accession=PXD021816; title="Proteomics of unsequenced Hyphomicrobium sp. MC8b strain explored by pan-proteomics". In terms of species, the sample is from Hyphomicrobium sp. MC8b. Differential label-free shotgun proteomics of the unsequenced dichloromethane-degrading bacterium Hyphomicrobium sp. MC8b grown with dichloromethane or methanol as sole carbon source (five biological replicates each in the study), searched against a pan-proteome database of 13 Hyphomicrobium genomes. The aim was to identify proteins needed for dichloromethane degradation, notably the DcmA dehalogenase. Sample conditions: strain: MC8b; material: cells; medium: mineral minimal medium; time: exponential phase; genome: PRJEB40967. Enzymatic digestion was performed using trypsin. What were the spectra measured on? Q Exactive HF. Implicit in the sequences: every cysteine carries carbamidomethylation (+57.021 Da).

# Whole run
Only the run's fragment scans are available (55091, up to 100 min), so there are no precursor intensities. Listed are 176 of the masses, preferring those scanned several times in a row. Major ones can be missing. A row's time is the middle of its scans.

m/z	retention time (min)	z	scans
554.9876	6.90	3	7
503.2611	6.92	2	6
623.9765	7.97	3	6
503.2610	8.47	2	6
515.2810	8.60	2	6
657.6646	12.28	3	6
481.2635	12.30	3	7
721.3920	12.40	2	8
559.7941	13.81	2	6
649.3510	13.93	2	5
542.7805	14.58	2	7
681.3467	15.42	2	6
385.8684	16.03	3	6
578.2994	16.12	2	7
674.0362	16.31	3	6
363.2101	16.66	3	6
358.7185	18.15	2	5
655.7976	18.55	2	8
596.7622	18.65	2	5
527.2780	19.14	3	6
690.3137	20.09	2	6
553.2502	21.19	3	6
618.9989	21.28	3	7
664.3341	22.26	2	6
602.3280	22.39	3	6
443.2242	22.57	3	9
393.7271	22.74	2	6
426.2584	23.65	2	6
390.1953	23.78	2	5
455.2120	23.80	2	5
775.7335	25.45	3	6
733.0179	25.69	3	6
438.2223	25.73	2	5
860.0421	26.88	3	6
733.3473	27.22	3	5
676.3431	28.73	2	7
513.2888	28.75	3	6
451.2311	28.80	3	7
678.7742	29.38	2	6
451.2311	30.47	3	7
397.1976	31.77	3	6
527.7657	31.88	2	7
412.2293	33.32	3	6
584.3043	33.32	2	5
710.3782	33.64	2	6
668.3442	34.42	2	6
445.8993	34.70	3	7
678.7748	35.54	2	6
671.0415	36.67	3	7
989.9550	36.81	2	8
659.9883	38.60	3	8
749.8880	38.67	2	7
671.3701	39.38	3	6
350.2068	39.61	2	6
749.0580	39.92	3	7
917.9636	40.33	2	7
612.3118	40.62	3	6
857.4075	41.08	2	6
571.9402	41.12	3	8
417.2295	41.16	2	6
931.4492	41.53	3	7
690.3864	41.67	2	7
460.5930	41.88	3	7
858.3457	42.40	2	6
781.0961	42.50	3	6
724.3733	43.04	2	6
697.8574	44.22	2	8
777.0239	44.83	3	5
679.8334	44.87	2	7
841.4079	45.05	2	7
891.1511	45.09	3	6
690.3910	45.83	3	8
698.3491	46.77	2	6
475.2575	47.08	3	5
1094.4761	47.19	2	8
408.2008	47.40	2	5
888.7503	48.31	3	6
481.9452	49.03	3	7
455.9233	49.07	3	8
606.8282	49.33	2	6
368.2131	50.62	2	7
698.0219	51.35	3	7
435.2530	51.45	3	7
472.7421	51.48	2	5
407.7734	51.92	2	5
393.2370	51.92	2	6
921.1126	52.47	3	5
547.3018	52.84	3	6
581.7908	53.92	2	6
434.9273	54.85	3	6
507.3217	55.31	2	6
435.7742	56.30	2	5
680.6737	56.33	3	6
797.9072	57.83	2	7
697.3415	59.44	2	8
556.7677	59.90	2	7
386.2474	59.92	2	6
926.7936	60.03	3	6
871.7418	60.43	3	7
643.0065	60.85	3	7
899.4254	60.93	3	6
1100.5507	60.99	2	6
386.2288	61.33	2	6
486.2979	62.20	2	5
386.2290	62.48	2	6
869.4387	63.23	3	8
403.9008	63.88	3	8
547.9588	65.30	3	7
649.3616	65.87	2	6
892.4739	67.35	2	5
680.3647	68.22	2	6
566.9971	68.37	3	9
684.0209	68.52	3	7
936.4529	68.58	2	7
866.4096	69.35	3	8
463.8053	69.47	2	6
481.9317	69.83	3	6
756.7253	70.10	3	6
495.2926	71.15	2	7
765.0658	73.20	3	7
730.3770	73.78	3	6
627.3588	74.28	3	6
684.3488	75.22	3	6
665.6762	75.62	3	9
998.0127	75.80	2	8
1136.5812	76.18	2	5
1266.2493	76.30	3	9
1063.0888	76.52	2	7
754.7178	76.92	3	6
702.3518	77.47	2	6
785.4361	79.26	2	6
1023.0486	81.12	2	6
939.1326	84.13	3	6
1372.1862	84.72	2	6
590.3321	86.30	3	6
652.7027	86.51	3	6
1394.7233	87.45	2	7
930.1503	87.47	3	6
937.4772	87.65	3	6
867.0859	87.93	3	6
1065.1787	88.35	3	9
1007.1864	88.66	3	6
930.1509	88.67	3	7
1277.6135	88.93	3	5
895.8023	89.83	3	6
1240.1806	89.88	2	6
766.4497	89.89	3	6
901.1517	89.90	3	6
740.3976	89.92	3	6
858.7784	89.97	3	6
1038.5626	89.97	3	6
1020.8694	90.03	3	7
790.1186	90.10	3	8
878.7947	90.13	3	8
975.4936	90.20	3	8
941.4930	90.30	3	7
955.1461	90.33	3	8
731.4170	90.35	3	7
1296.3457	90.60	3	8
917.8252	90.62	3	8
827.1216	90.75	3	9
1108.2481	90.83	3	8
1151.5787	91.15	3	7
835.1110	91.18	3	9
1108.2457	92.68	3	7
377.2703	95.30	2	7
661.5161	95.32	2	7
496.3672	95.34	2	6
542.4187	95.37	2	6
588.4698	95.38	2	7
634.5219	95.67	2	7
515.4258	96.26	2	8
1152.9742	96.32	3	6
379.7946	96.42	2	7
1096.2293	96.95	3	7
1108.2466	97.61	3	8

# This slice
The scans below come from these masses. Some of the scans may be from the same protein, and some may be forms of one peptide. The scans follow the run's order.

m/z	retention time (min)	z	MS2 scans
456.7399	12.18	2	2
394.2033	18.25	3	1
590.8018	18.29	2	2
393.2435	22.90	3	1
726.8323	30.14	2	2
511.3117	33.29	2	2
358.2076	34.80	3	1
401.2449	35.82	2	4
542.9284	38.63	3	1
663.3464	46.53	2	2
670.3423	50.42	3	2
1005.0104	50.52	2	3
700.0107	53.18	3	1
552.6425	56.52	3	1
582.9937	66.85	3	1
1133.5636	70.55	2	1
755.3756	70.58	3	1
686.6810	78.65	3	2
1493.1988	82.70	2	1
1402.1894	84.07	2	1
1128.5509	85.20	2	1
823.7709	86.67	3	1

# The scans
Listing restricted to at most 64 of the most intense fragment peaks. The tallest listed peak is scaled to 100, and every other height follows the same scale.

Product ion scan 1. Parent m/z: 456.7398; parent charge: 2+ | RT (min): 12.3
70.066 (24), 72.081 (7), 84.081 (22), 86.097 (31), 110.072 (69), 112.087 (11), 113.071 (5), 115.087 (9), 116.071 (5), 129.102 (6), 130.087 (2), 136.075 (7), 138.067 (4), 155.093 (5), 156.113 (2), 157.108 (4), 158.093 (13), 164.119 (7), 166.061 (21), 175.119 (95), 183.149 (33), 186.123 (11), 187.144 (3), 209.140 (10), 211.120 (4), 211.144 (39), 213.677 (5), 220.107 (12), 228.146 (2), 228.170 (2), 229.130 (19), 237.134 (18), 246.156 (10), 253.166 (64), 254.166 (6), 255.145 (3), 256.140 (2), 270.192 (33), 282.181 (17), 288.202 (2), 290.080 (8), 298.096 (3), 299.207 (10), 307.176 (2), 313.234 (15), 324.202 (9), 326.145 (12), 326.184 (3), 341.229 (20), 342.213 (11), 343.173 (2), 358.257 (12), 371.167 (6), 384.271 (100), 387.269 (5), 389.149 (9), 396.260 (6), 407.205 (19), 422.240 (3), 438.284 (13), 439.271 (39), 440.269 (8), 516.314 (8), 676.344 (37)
Rank 1: VHCEVLR (confidence 0.99)
Explained peaks: 175.119 y1; 288.202 y2; 387.269 y3; 516.314 y4; 676.344 y5; 407.205 y6 2+; 237.134 b2; 157.108 y1-H2O; 158.093 y1-NH3; 270.192 y2-H2O; 209.140 a2; 389.149 CEV internal; 72.081 imm. V; 86.097 imm. L/I; 110.072 imm. H; 112.087 imm. R-NH3

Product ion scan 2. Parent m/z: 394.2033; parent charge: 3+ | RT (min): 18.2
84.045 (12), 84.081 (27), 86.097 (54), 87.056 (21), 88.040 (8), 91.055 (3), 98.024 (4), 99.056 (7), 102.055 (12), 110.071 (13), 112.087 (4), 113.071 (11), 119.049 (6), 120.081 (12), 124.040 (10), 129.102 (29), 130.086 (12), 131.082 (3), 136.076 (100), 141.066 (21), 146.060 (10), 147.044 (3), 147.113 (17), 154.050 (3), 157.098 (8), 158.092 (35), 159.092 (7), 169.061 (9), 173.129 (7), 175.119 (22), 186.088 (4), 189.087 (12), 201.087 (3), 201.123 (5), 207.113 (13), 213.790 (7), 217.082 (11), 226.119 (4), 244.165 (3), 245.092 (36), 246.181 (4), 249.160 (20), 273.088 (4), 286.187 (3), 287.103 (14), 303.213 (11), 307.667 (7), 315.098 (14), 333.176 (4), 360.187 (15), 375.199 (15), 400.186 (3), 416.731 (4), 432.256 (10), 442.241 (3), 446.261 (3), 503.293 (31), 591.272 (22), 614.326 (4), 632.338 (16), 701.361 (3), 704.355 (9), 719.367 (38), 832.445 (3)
Rank 1: NAYLSEAERK (confidence 0.99)
Explained peaks: 147.113 y1; 303.213 y2; 432.256 y3; 503.293 y4; 632.338 y5; 719.367 y6; 360.187 y6 2+; 832.445 y7; 416.731 y7 2+; 186.088 b2; 129.102 y1-H2O; 130.086 y1-NH3; 286.187 y2-NH3; 614.326 y5-H2O; 307.667 y5-H2O 2+; 701.361 y6-H2O; 169.061 b2-NH3; 87.056 a1; 158.092 a2; 173.129 LS-CO internal; 189.087 SE-CO internal; 201.087 EA internal; 201.123 LS internal; 217.082 SE internal; 84.045 imm. E-H2O; 84.081 imm. K-NH3; 86.097 imm. L/I; 102.055 imm. E; 112.087 imm. R-NH3; 136.076 imm. Y

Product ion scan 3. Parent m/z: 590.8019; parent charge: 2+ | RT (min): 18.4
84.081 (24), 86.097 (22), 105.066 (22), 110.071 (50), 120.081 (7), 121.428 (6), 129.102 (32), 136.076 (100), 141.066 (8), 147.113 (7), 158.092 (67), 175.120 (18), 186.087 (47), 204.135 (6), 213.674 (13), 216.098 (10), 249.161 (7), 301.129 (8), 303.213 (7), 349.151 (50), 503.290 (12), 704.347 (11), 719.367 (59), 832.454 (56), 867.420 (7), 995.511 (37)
The same neutral mass as scan 2, in a different charge state and at about the same time. Shared peaks include scan 2's b2, y1, y2, y4, y6 and y7.
Rank 1: NAYLSEAERK (confidence 0.99)
Explained peaks: 147.113 y1; 303.213 y2; 503.290 y4; 719.367 y6; 832.454 y7; 995.511 y8; 186.087 b2; 349.151 b3; 129.102 y1-H2O; 158.092 a2; 84.081 imm. K-NH3; 86.097 imm. L/I; 136.076 imm. Y

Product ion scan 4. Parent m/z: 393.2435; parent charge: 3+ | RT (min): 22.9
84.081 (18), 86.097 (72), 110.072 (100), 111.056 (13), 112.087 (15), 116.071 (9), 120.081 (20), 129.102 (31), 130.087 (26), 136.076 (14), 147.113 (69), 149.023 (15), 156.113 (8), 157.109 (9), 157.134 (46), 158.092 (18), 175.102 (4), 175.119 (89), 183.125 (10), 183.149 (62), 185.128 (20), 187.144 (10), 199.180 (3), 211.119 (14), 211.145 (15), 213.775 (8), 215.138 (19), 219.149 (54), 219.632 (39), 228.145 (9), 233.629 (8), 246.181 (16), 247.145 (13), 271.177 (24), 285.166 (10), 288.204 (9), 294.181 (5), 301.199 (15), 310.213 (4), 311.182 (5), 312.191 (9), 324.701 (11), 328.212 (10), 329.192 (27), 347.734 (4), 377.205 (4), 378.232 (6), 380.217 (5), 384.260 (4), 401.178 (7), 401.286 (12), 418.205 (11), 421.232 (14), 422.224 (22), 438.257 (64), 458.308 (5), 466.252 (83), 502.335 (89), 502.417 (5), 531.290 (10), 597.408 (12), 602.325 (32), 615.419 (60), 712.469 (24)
Rank 1: RATHPLTLLR (confidence 0.99)
Explained peaks: 175.119 y1; 288.204 y2; 401.286 y3; 502.335 y4; 615.419 y5; 712.469 y6; 228.145 b2; 329.192 b3; 466.252 b4; 233.629 b4 2+; 157.109 y1-H2O; 158.092 y1-NH3; 271.177 y2-NH3; 384.260 y3-NH3; 597.408 y5-H2O; 347.734 y6-H2O 2+; 211.119 b2-NH3; 311.182 b3-H2O; 380.217 b7-H2O 2+; 301.199 a3; 438.257 a4; 183.149 PL-CO internal; 187.144 LT-CO internal; 211.145 PL internal; 215.138 LT internal; 294.181 PLT-H2O internal; 312.191 PLT internal; 86.097 imm. L/I; 110.072 imm. H; 112.087 imm. R-NH3

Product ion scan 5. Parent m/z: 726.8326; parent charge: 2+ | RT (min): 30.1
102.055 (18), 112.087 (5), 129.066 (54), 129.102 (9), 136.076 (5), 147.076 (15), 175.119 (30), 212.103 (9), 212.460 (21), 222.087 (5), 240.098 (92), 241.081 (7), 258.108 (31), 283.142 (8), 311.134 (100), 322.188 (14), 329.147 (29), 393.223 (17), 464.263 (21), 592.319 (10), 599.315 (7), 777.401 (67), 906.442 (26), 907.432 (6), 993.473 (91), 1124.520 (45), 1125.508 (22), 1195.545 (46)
Rank 1: no peptide assigned

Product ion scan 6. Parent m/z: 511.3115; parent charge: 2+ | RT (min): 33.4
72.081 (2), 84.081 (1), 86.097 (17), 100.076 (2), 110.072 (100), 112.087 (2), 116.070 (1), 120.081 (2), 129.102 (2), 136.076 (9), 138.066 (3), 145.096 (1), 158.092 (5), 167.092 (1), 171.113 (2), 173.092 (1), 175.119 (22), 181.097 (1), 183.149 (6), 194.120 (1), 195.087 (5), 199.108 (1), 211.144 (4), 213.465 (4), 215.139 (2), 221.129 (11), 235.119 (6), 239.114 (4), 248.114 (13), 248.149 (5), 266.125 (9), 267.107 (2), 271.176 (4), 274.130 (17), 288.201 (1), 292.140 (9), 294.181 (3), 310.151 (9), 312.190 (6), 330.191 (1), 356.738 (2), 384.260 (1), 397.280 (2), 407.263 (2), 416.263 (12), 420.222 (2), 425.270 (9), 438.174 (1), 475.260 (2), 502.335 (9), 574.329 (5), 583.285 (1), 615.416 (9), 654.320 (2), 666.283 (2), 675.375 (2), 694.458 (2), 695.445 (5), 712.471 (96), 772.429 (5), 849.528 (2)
Compared with scan 4, the neutral mass is about 156.10 Da lighter. Recurring here: that scan's y1, y2, y4, y5 and y6. Shifted by that mass: scan 4's b3 to 173.092 (b2 here), b4 to 310.151 (b3 here).
Rank 1: ATHPLTLLR (confidence 0.99)
Explained peaks: 175.119 y1; 288.201 y2; 502.335 y4; 615.416 y5; 712.471 y6; 356.738 y6 2+; 849.528 y7; 425.270 y7 2+; 173.092 b2; 310.151 b3; 158.092 y1-NH3; 271.176 y2-NH3; 384.260 y3-NH3; 694.458 y6-H2O; 695.445 y6-NH3; 416.263 y7-H2O 2+; 292.140 b3-H2O; 145.096 a2; 183.149 PL-CO internal; 211.144 PL internal; 215.139 LT internal; 235.119 HP internal; 239.114 TH internal; 294.181 PLT-H2O internal; 312.190 PLT internal; 86.097 imm. L/I; 110.072 imm. H; 112.087 imm. R-NH3

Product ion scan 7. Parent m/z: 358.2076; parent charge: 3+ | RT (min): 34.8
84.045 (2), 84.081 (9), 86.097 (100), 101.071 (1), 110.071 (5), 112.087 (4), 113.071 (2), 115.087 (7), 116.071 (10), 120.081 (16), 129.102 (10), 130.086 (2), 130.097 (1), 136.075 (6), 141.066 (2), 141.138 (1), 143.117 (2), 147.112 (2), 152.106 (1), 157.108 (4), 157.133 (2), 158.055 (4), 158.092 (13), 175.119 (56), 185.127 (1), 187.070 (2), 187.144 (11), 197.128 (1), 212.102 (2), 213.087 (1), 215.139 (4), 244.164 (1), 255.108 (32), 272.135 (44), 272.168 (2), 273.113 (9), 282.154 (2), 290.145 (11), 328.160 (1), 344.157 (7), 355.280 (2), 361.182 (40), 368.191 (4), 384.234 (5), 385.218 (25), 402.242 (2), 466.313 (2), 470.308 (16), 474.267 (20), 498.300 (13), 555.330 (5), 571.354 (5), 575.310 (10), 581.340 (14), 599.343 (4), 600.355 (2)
Rank 1: DRIITLADR (confidence 0.99)
Explained peaks: 175.119 y1; 290.145 y2; 361.182 y3; 474.267 y4; 575.310 y5; 272.135 b2; 385.218 b3; 498.300 b4; 599.343 b5; 157.108 y1-H2O; 158.092 y1-NH3; 344.157 y3-NH3; 255.108 b2-NH3; 368.191 b3-NH3; 581.340 b5-H2O; 470.308 a4; 571.354 a5; 157.133 LA-CO internal; 185.127 LA internal; 187.070 AD internal; 187.144 IT-CO internal; 197.128 IT-H2O internal; 215.139 IT internal; 86.097 imm. L/I; 112.087 imm. R-NH3

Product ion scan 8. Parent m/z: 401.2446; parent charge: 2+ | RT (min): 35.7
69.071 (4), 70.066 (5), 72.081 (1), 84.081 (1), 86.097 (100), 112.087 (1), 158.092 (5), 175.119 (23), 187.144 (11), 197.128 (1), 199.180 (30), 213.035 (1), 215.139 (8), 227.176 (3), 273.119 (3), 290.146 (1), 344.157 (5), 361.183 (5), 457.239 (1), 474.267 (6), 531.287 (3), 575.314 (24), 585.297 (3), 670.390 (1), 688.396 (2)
Compared with scan 7, the neutral mass is about 271.13 Da lighter. Shared peaks include scan 7's y1, y2, y3, y4 and y5. Shifted by that mass: that scan's b4 to 227.176 (b2 here).
Rank 1: IITLADR (confidence 0.99)
Explained peaks: 175.119 y1; 290.146 y2; 361.183 y3; 474.267 y4; 575.314 y5; 688.396 y6; 227.176 b2; 158.092 y1-NH3; 273.119 y2-NH3; 344.157 y3-NH3; 457.239 y4-NH3; 670.390 y6-H2O; 199.180 a2; 187.144 IT-CO internal; 197.128 IT-H2O internal; 215.139 IT internal; 86.097 imm. L/I; 112.087 imm. R-NH3

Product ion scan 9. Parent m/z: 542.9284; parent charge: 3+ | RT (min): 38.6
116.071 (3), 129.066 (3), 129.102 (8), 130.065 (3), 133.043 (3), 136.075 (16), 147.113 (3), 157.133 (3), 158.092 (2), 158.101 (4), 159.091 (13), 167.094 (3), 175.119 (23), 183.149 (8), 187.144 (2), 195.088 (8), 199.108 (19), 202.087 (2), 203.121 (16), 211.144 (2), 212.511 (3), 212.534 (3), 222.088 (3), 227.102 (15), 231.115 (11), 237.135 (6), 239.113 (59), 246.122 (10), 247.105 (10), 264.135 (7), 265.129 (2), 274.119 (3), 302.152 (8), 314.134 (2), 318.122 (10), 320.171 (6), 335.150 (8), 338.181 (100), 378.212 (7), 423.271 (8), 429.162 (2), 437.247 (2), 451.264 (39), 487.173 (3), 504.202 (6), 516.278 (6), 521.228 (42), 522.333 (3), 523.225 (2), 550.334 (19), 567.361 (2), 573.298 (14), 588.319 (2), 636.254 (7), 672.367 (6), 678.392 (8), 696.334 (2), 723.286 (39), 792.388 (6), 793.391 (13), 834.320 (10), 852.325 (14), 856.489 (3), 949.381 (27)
Rank 1: THVIVQPESDWCR (confidence 0.99)
Explained peaks: 175.119 y1; 335.150 y2; 521.228 y3; 636.254 y4; 723.286 y5; 852.325 y6; 949.381 y7; 239.113 b2; 338.181 b3; 451.264 b4; 550.334 b5; 678.392 b6; 158.092 y1-NH3; 318.122 y2-NH3; 504.202 y3-NH3; 834.320 y6-H2O; 320.171 b3-H2O; 423.271 a4; 199.108 PE-CO internal; 227.102 PE internal; 237.135 HV internal; 314.134 PES internal; 429.162 PESD internal; 133.043 imm. C(cam); 159.091 imm. W

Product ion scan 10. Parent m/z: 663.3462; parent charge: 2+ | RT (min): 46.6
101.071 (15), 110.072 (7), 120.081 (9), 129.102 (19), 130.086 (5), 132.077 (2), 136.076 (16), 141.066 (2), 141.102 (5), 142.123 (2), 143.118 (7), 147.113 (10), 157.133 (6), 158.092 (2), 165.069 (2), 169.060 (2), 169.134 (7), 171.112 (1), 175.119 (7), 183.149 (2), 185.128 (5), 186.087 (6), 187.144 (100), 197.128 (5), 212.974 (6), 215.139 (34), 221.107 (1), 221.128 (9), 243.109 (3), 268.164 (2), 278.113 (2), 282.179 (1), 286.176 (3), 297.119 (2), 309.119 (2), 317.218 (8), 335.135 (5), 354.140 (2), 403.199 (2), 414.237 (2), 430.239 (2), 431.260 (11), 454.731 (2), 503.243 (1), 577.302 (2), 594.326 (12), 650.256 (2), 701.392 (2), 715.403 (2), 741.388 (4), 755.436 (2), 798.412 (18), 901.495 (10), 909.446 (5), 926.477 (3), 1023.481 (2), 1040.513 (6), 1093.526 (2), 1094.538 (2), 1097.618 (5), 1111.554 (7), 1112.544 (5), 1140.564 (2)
Rank 1: TLANQGFYNGIK (confidence 0.99)
Explained peaks: 147.113 y1; 317.218 y3; 431.260 y4; 594.326 y5; 741.388 y6; 798.412 y7; 926.477 y8; 1040.513 y9; 1111.554 y10; 215.139 b2; 286.176 b3; 129.102 y1-H2O; 130.086 y1-NH3; 414.237 y4-NH3; 577.302 y5-NH3; 909.446 y8-NH3; 1023.481 y9-NH3; 1094.538 y10-NH3; 197.128 b2-H2O; 268.164 b3-H2O; 187.144 a2; 143.118 GI-CO internal; 157.133 LA-CO internal; 158.092 AN-CO internal; 171.112 GI internal; 185.128 LA internal; 186.087 AN internal; 243.109 NQ internal; 278.113 YN internal; 335.135 YNG internal; 101.071 imm. Q; 120.081 imm. F; 136.076 imm. Y

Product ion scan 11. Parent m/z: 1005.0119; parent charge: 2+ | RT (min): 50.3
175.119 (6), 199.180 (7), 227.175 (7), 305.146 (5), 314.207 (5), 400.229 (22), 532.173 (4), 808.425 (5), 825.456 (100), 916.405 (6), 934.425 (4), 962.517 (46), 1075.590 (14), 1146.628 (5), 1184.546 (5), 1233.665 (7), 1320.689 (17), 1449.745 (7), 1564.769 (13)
Rank 1: ILSMDESSAIHPSQLPQR (confidence 0.99)
Explained peaks: 175.119 y1; 400.229 y3; 825.456 y7; 962.517 y8; 1075.590 y9; 1146.628 y10; 1233.665 y11; 1320.689 y12; 1449.745 y13; 1564.769 y14; 227.175 b2; 314.207 b3; 934.425 b9; 1184.546 b11; 808.425 y7-NH3; 916.405 b9-H2O; 199.180 a2

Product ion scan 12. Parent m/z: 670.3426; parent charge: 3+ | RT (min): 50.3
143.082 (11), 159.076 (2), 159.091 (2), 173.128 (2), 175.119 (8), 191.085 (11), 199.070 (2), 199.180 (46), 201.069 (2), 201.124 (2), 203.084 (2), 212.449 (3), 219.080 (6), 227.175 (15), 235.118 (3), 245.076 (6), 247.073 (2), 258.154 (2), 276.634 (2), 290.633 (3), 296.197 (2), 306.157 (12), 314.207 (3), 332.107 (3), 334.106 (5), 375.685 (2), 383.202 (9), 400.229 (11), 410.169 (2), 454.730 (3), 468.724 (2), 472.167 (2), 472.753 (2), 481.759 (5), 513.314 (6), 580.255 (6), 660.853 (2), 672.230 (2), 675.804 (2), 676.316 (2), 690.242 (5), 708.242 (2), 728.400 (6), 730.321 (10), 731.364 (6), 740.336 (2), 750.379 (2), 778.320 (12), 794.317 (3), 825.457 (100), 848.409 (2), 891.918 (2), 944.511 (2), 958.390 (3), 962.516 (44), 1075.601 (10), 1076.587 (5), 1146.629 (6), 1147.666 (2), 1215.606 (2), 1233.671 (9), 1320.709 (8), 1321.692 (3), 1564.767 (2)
Same neutral mass as scan 11, at another charge and at about the same time. Recurring here: scan 11's y3, y7, y8, y9, y10, y11, y12 and y14.
Rank 1: ILSMDESSAIHPSQLPQR (confidence 0.99)
Explained peaks: 175.119 y1; 400.229 y3; 513.314 y4; 728.400 y6; 825.457 y7; 962.516 y8; 481.759 y8 2+; 1075.601 y9; 1146.629 y10; 1233.671 y11; 1320.709 y12; 660.853 y12 2+; 1564.767 y14; 848.409 y15 2+; 891.918 y16 2+; 227.175 b2; 314.207 b3; 383.202 y3-NH3; 944.511 y8-H2O; 472.753 y8-H2O 2+; 296.197 b3-H2O; 740.336 b14-NH3 2+; 199.180 a2; 159.076 SA internal; 173.128 LS-CO internal; 191.085 SM-CO internal; 201.069 SM-H2O internal; 201.124 LS internal; 219.080 SM internal; 235.118 HP internal; 245.076 DE internal; 247.073 MD internal; 332.107 DES internal; 334.106 SMD internal

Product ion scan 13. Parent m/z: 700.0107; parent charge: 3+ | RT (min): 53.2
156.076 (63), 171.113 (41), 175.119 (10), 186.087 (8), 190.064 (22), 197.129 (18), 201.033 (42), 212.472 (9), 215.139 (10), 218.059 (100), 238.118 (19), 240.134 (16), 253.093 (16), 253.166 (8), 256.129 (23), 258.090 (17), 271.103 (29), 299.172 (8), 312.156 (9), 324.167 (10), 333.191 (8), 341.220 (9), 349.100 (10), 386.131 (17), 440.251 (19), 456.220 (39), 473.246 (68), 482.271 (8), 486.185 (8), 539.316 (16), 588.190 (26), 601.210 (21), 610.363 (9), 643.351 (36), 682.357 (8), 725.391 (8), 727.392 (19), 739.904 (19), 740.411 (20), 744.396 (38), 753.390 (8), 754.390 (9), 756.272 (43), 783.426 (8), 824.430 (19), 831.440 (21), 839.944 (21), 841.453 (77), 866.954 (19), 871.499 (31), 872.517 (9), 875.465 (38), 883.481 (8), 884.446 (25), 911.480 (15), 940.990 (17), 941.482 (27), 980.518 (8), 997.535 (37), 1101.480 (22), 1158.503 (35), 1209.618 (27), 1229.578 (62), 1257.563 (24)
Rank 1: GCMAAELRPDGVPTGLPSRN (confidence 0.99)
Explained peaks: 473.246 y4; 643.351 y6; 744.396 y7; 841.453 y8; 997.535 y10; 1209.618 y12; 739.904 y14 2+; 839.944 y16 2+; 875.465 y17 2+; 940.990 y18 2+; 218.059 b2; 349.100 b3; 1101.480 b10; 1158.503 b11; 1257.563 b12; 456.220 y4-NH3; 824.430 y8-NH3; 980.518 y10-NH3; 831.440 y16-NH3 2+; 866.954 y17-NH3 2+; 190.064 a2; 1229.578 a12; 171.113 GL internal; 197.129 VP internal; 238.118 PTG-H2O internal; 256.129 PTG internal; 482.271 LRPD internal; 740.411 y14 2+ isotope

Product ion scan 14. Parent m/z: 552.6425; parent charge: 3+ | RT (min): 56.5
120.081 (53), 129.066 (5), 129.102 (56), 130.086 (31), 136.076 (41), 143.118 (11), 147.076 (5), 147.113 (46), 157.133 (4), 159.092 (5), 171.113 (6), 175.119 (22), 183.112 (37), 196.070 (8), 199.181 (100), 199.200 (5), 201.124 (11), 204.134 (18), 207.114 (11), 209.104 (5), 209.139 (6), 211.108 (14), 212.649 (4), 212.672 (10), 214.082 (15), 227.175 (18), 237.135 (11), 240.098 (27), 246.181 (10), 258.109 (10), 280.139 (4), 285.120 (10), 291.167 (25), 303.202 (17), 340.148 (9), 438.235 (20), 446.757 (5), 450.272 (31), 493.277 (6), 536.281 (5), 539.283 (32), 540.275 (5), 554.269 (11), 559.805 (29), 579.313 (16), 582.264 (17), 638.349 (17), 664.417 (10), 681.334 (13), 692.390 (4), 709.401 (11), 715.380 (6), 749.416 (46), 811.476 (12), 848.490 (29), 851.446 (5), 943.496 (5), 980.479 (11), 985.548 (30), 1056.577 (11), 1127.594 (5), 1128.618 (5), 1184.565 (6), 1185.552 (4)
Rank 1: IIGSSAAAHVGIEFGVK (confidence 0.99)
Explained peaks: 147.113 y1; 246.181 y2; 303.202 y3; 450.272 y4; 579.313 y5; 692.390 y6; 749.416 y7; 848.490 y8; 985.548 y9; 493.277 y9 2+; 1056.577 y10; 715.380 y15 2+; 227.175 b2; 129.102 y1-H2O; 130.086 y1-NH3; 199.181 a2; 143.118 IG-CO internal; 171.113 IG internal; 209.104 AH internal; 209.139 HV-CO internal; 237.135 HV internal; 280.139 AAH internal; 120.081 imm. F

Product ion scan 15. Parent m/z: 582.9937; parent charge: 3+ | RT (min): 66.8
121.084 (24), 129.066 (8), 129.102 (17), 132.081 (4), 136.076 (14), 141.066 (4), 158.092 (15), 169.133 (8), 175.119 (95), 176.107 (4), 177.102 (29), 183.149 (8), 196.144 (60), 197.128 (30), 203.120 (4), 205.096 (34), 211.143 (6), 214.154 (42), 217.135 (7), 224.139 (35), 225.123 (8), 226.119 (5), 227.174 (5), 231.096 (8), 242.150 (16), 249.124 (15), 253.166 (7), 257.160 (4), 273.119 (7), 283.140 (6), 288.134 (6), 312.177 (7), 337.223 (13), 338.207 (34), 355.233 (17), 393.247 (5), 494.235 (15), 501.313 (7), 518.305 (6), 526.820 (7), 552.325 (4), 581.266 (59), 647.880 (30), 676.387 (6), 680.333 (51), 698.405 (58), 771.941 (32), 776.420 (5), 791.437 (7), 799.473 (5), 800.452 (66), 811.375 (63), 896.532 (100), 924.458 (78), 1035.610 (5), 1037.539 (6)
Rank 1: FGFTELRPGQIVQVR (confidence 0.99)
Explained peaks: 175.119 y1; 501.313 y4; 799.473 y7; 896.532 y8; 526.820 y9 2+; 647.880 y11 2+; 698.405 y12 2+; 771.941 y13 2+; 800.452 y14 2+; 205.096 b2; 158.092 y1-NH3; 257.160 y2-NH3; 1035.610 y9-NH3; 518.305 y9-NH3 2+; 791.437 y14-H2O 2+; 177.102 a2; 214.154 QI-CO internal; 231.096 TE internal; 242.150 QI internal; 249.124 FT internal; 283.140 PGQ internal

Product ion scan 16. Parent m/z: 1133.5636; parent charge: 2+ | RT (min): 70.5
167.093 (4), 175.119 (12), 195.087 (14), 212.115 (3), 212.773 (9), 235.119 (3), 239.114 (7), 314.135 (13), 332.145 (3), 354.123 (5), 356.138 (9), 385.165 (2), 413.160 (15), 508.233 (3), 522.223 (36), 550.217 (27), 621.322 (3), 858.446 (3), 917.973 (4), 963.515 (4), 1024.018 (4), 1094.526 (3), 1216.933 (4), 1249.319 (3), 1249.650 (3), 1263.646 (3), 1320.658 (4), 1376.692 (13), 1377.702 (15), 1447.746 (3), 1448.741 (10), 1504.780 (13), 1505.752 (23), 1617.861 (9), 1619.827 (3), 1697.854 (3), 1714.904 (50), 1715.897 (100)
Rank 1: SMHGHPLGAGGGIEAVATIMAMR selected as M+2 (confidence 0.99)
Explained peaks: 175.119 y1; 508.233 y4; 621.322 y5; 963.515 y9; 1376.692 y14; 1447.746 y15; 1504.780 y16; 1617.861 y17; 1714.904 y18; 356.138 b3; 413.160 b4; 550.217 b5; 1697.854 y18-NH3; 917.973 y19-NH3 2+; 385.165 a4; 522.223 a5; 332.145 HGH internal; 1377.702 y14 isotope; 1448.741 y15 isotope; 1715.897 y18 isotope

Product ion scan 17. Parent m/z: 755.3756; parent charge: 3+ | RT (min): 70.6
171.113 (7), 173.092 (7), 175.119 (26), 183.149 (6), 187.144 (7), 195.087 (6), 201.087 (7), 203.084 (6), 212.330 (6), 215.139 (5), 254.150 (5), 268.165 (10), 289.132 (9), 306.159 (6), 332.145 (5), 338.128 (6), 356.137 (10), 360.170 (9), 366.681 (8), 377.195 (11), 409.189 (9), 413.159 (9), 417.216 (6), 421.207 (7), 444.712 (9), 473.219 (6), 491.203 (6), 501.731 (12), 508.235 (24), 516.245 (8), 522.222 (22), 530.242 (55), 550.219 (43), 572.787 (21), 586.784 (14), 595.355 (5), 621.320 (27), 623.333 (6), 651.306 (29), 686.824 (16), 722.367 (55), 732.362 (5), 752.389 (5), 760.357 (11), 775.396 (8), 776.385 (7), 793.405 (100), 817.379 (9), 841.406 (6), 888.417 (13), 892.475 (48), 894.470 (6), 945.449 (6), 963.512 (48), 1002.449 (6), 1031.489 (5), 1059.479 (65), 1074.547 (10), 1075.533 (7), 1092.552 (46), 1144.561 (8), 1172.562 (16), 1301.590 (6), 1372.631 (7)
Rank 1: SMHGHPLGAGGGIEAVATIMAMR (confidence 0.99)
Explained peaks: 175.119 y1; 306.159 y2; 377.195 y3; 508.235 y4; 621.320 y5; 722.367 y6; 793.405 y7; 892.475 y8; 963.512 y9; 1092.552 y10; 356.137 b3; 413.159 b4; 550.219 b5; 760.357 b7; 817.379 b8; 409.189 b8 2+; 888.417 b9; 444.712 b9 2+; 473.219 b10 2+; 1002.449 b11; 501.731 b11 2+; 1059.479 b12; 530.242 b12 2+; 1172.562 b13; 586.784 b13 2+; 1301.590 b14; 651.306 b14 2+; 1372.631 b15; 686.824 b15 2+; 289.132 y2-NH3; 360.170 y3-NH3; 775.396 y7-H2O; 776.385 y7-NH3; 1074.547 y10-H2O; 1075.533 y10-NH3; 338.128 b3-H2O; 522.222 a5; 732.362 a7; 1031.489 a12; 1144.561 a13; 171.113 LG internal; 173.092 AT internal; 187.144 TI-CO internal; 195.087 HG internal; 201.087 EA internal; 203.084 MA internal; 215.139 TI internal; 268.165 PLG internal; 332.145 HGH internal; 417.216 ATIM internal

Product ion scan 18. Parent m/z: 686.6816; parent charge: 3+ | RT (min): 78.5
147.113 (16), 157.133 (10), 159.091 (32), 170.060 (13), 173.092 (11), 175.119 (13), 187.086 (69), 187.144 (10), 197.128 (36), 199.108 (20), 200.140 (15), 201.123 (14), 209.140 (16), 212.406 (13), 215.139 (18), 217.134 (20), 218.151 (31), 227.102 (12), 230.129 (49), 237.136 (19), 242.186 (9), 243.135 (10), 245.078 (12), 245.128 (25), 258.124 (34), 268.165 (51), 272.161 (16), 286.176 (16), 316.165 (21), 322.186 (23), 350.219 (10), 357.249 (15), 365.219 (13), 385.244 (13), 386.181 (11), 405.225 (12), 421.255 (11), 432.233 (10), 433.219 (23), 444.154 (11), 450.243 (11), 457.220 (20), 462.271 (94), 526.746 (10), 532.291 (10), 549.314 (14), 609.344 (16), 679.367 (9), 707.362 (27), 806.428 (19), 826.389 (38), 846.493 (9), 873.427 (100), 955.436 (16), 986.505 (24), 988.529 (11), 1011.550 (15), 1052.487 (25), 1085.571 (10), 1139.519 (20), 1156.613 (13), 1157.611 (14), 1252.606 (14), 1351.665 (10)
Rank 1: AWQALHVLSPEGCFPFAK (confidence 0.99)
Explained peaks: 147.113 y1; 218.151 y2; 365.219 y3; 462.271 y4; 609.344 y5; 826.389 y7; 955.436 y8; 1052.487 y9; 526.746 y9 2+; 1139.519 y10; 1252.606 y11; 1351.665 y12; 258.124 b2; 386.181 b3; 457.220 b4; 707.362 b6; 806.428 b7; 200.140 y2-H2O; 201.123 y2-NH3; 988.529 b9-H2O; 230.129 a2; 679.367 a6; 316.165 PFA internal; 322.186 ALH internal; 350.219 LHV internal; 421.255 ALHV internal; 444.154 PEGC internal; 450.243 QALH internal; 159.091 imm. W
Likely also present: ITAVIPYFGYAR (2+, m/z 685.88): 175.119 y1; 215.139 b2; 286.176 b3; 385.244 b4; 873.427 y7; 986.505 y8; 1085.571 y9; 1156.613 y10

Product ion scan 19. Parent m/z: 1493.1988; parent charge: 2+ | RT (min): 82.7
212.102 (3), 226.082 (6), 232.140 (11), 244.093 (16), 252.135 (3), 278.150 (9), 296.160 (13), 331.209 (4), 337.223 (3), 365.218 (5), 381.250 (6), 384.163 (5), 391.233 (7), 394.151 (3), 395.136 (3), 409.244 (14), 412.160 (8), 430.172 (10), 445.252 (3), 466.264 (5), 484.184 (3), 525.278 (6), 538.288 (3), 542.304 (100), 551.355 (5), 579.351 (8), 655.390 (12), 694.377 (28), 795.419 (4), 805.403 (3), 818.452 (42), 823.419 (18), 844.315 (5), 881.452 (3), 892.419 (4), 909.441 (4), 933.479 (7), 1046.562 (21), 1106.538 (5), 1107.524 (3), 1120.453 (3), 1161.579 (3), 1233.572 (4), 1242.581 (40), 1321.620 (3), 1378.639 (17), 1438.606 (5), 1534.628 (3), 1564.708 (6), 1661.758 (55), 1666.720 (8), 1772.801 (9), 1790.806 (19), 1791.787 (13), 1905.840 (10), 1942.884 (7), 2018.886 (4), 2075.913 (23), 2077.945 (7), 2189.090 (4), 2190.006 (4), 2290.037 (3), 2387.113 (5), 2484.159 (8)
Rank 1: unidentified

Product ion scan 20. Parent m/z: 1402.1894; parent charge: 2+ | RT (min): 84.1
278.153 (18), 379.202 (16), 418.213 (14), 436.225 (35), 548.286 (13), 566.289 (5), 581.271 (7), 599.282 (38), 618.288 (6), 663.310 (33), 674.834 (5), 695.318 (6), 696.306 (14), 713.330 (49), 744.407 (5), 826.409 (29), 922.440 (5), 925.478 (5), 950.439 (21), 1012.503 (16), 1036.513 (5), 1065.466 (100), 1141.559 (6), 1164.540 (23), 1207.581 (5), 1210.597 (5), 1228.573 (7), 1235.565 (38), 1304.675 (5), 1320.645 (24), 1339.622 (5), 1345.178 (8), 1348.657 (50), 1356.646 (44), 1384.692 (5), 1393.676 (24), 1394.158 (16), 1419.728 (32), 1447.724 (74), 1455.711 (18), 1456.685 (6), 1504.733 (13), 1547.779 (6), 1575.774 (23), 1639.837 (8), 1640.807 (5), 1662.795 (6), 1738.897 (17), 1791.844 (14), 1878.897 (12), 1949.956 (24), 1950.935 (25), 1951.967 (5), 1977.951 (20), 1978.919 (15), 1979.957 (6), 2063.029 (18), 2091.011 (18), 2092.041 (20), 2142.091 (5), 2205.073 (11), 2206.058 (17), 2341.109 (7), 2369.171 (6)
Rank 1: DYIRDN[Deamidated]VVDVAIAGASESVINYGTMK selected as M+2 (confidence 0.80); or DYIRDNVVDVAIAGASESVINYGTMK selected as M+3 (confidence 0.10)
The 1 Da shift has two readings: isotope or deamidation.
Explained peaks (first sequence): 278.153 y2; 379.202 y3; 436.225 y4; 599.282 y5; 713.330 y6; 826.409 y7; 925.478 y8; 1012.503 y9; 1141.559 y10; 1228.573 y11; 1356.646 y13; 548.286 b4; 663.310 b5; 418.213 y4-H2O; 581.271 y5-H2O; 695.318 y6-H2O; 696.306 y6-NH3; 1210.597 y11-H2O; 1339.622 y13-NH3; 1036.513 b20-NH3 2+

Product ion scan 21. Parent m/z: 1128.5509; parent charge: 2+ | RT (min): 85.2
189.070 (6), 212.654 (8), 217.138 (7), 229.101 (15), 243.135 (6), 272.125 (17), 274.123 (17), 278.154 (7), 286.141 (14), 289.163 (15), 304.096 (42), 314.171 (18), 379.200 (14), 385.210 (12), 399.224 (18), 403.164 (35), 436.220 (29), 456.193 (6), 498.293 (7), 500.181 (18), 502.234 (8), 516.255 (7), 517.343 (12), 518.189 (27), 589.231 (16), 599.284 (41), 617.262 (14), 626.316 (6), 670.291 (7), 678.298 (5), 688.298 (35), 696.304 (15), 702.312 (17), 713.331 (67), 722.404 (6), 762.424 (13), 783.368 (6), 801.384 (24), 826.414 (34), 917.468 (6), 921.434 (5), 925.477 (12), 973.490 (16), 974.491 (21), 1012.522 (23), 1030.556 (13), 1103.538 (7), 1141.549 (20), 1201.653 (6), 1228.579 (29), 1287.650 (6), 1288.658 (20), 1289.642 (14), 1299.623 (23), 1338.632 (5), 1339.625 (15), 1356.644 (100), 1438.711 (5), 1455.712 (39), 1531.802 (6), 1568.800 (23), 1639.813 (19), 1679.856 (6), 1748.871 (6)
Rank 1: DN[Deamidated]VVDVAIAGASESVINYGTMK selected as M+2 (confidence 0.90)
Explained peaks: 278.154 y2; 379.200 y3; 436.220 y4; 599.284 y5; 713.331 y6; 826.414 y7; 925.477 y8; 1012.522 y9; 1141.549 y10; 1228.579 y11; 1299.623 y12; 1356.644 y13; 696.304 y6-NH3; 1338.632 y13-H2O; 1339.625 y13-NH3; 286.141 DVA internal; 314.171 N[Deamidated]VV internal; 385.210 VDVA internal; 399.224 DVAI internal

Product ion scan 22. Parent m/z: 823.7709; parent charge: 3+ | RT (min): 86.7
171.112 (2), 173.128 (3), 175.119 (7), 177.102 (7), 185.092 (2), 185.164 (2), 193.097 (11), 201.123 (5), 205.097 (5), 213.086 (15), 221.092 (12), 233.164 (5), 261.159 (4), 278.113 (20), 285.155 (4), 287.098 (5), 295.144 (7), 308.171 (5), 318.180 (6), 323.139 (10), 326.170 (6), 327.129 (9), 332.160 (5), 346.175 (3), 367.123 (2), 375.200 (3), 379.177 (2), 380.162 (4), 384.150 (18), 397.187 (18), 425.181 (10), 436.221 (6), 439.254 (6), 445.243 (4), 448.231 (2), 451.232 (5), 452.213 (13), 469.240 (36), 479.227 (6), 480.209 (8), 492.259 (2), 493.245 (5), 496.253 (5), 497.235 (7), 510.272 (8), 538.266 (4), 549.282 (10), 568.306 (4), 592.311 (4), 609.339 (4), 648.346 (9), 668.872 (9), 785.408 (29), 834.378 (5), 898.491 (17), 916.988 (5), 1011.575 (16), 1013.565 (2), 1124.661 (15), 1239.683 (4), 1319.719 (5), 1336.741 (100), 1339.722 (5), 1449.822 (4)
Rank 1: GYGFIVPDNGLPDILLHVTCLR (confidence 0.99)
Explained peaks: 175.119 y1; 448.231 y3; 549.282 y4; 648.346 y5; 785.408 y6; 898.491 y7; 1011.575 y8; 1124.661 y9; 1239.683 y10; 1336.741 y11; 668.872 y11 2+; 1449.822 y12; 916.988 y16 2+; 221.092 b2; 278.113 b3; 425.181 b4; 538.266 b5; 1319.719 y11-NH3; 193.097 a2; 397.187 a4; 510.272 a5; 171.112 GL internal; 173.128 VT-CO internal; 177.102 GF-CO internal; 185.092 PD-CO internal; 201.123 VT internal; 205.097 GF internal; 213.086 PD internal; 233.164 FI-CO internal; 261.159 FI internal; 285.155 NGL internal; 287.098 DNG internal; 318.180 GFI internal; 326.170 LPD internal; 327.129 PDN internal; 384.150 PDNG internal; 439.254 LPDI internal; 497.235 PDNGL internal

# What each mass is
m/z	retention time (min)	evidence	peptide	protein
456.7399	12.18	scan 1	VHCEVLR	a variant or close relative of Cold-shock DNA-binding protein family (A0A1I7NVV9)
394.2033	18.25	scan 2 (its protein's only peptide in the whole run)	NAYLSEAERK	panC (rests on one peptide)
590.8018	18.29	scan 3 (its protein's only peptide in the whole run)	NAYLSEAERK	panC (rests on one peptide)
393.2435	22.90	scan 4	RATHPLTLLR	Nodulation protein E (A0A1I7NWP3)
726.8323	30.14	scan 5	unknown	-
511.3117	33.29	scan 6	ATHPLTLLR	Nodulation protein E (A0A1I7NWP3)
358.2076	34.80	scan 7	DRIITLADR	Nodulation protein E (A0A1I7NWP3)
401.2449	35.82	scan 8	IITLADR	Nodulation protein E (A0A1I7NWP3)
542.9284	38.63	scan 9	THVIVQPESDWCR	Cold-shock DNA-binding protein family (A0A1I7NVV9)
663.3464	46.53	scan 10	TLANQGFYNGIK	Peptidyl-prolyl cis-trans isomerase (A0A1I7N2S1)
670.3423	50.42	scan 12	ILSMDESSAIHPSQLPQR	Cold-shock DNA-binding protein family (A0A1I7NVV9)
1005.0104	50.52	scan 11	ILSMDESSAIHPSQLPQR	Cold-shock DNA-binding protein family (A0A1I7NVV9)
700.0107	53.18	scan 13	GCMAAELRPDGVPTGLPSRN	Cold-shock DNA-binding protein family (A0A1I7NVV9)
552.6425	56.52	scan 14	IIGSSAAAHVGIEFGVK	Nodulation protein E (A0A1I7NWP3)
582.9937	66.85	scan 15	FGFTELRPGQIVQVR	Cold-shock DNA-binding protein family (A0A1I7NVV9)
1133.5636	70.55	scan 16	SMHGHPLGAGGGIEAVATIMAMR selected as M+2	Nodulation protein E (A0A1I7NWP3)
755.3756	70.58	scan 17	SMHGHPLGAGGGIEAVATIMAMR	Nodulation protein E (A0A1I7NWP3)
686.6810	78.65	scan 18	AWQALHVLSPEGCFPFAK	Nodulation protein E (A0A1I7NWP3)
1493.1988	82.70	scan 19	unknown	-
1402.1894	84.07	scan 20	DYIRDN[Deamidated]VVDVAIAGASESVINYGTMK selected as M+2 (uncertain)	a variant or close relative of Nodulation protein E (A0A1I7NWP3)
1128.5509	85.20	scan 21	DN[Deamidated]VVDVAIAGASESVINYGTMK selected as M+2	a variant or close relative of Nodulation protein E (A0A1I7NWP3)
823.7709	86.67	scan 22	GYGFIVPDNGLPDILLHVTCLR	Cold-shock DNA-binding protein family (A0A1I7NVV9)

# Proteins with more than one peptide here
- Scans 1, 9, 11, 12, 13, 15 and 22: 6 peptides of Cold-shock DNA-binding protein family (SAMN04488557_3855, A0A1I7NVV9, Hyphomicrobium facile) or of its close relatives.
- Scans 4, 6, 7, 8, 14, 16, 17, 18, 20 and 21: 9 peptides of Nodulation protein E (SAMN04488557_4115, A0A1I7NWP3, Hyphomicrobium facile) or of its close relatives.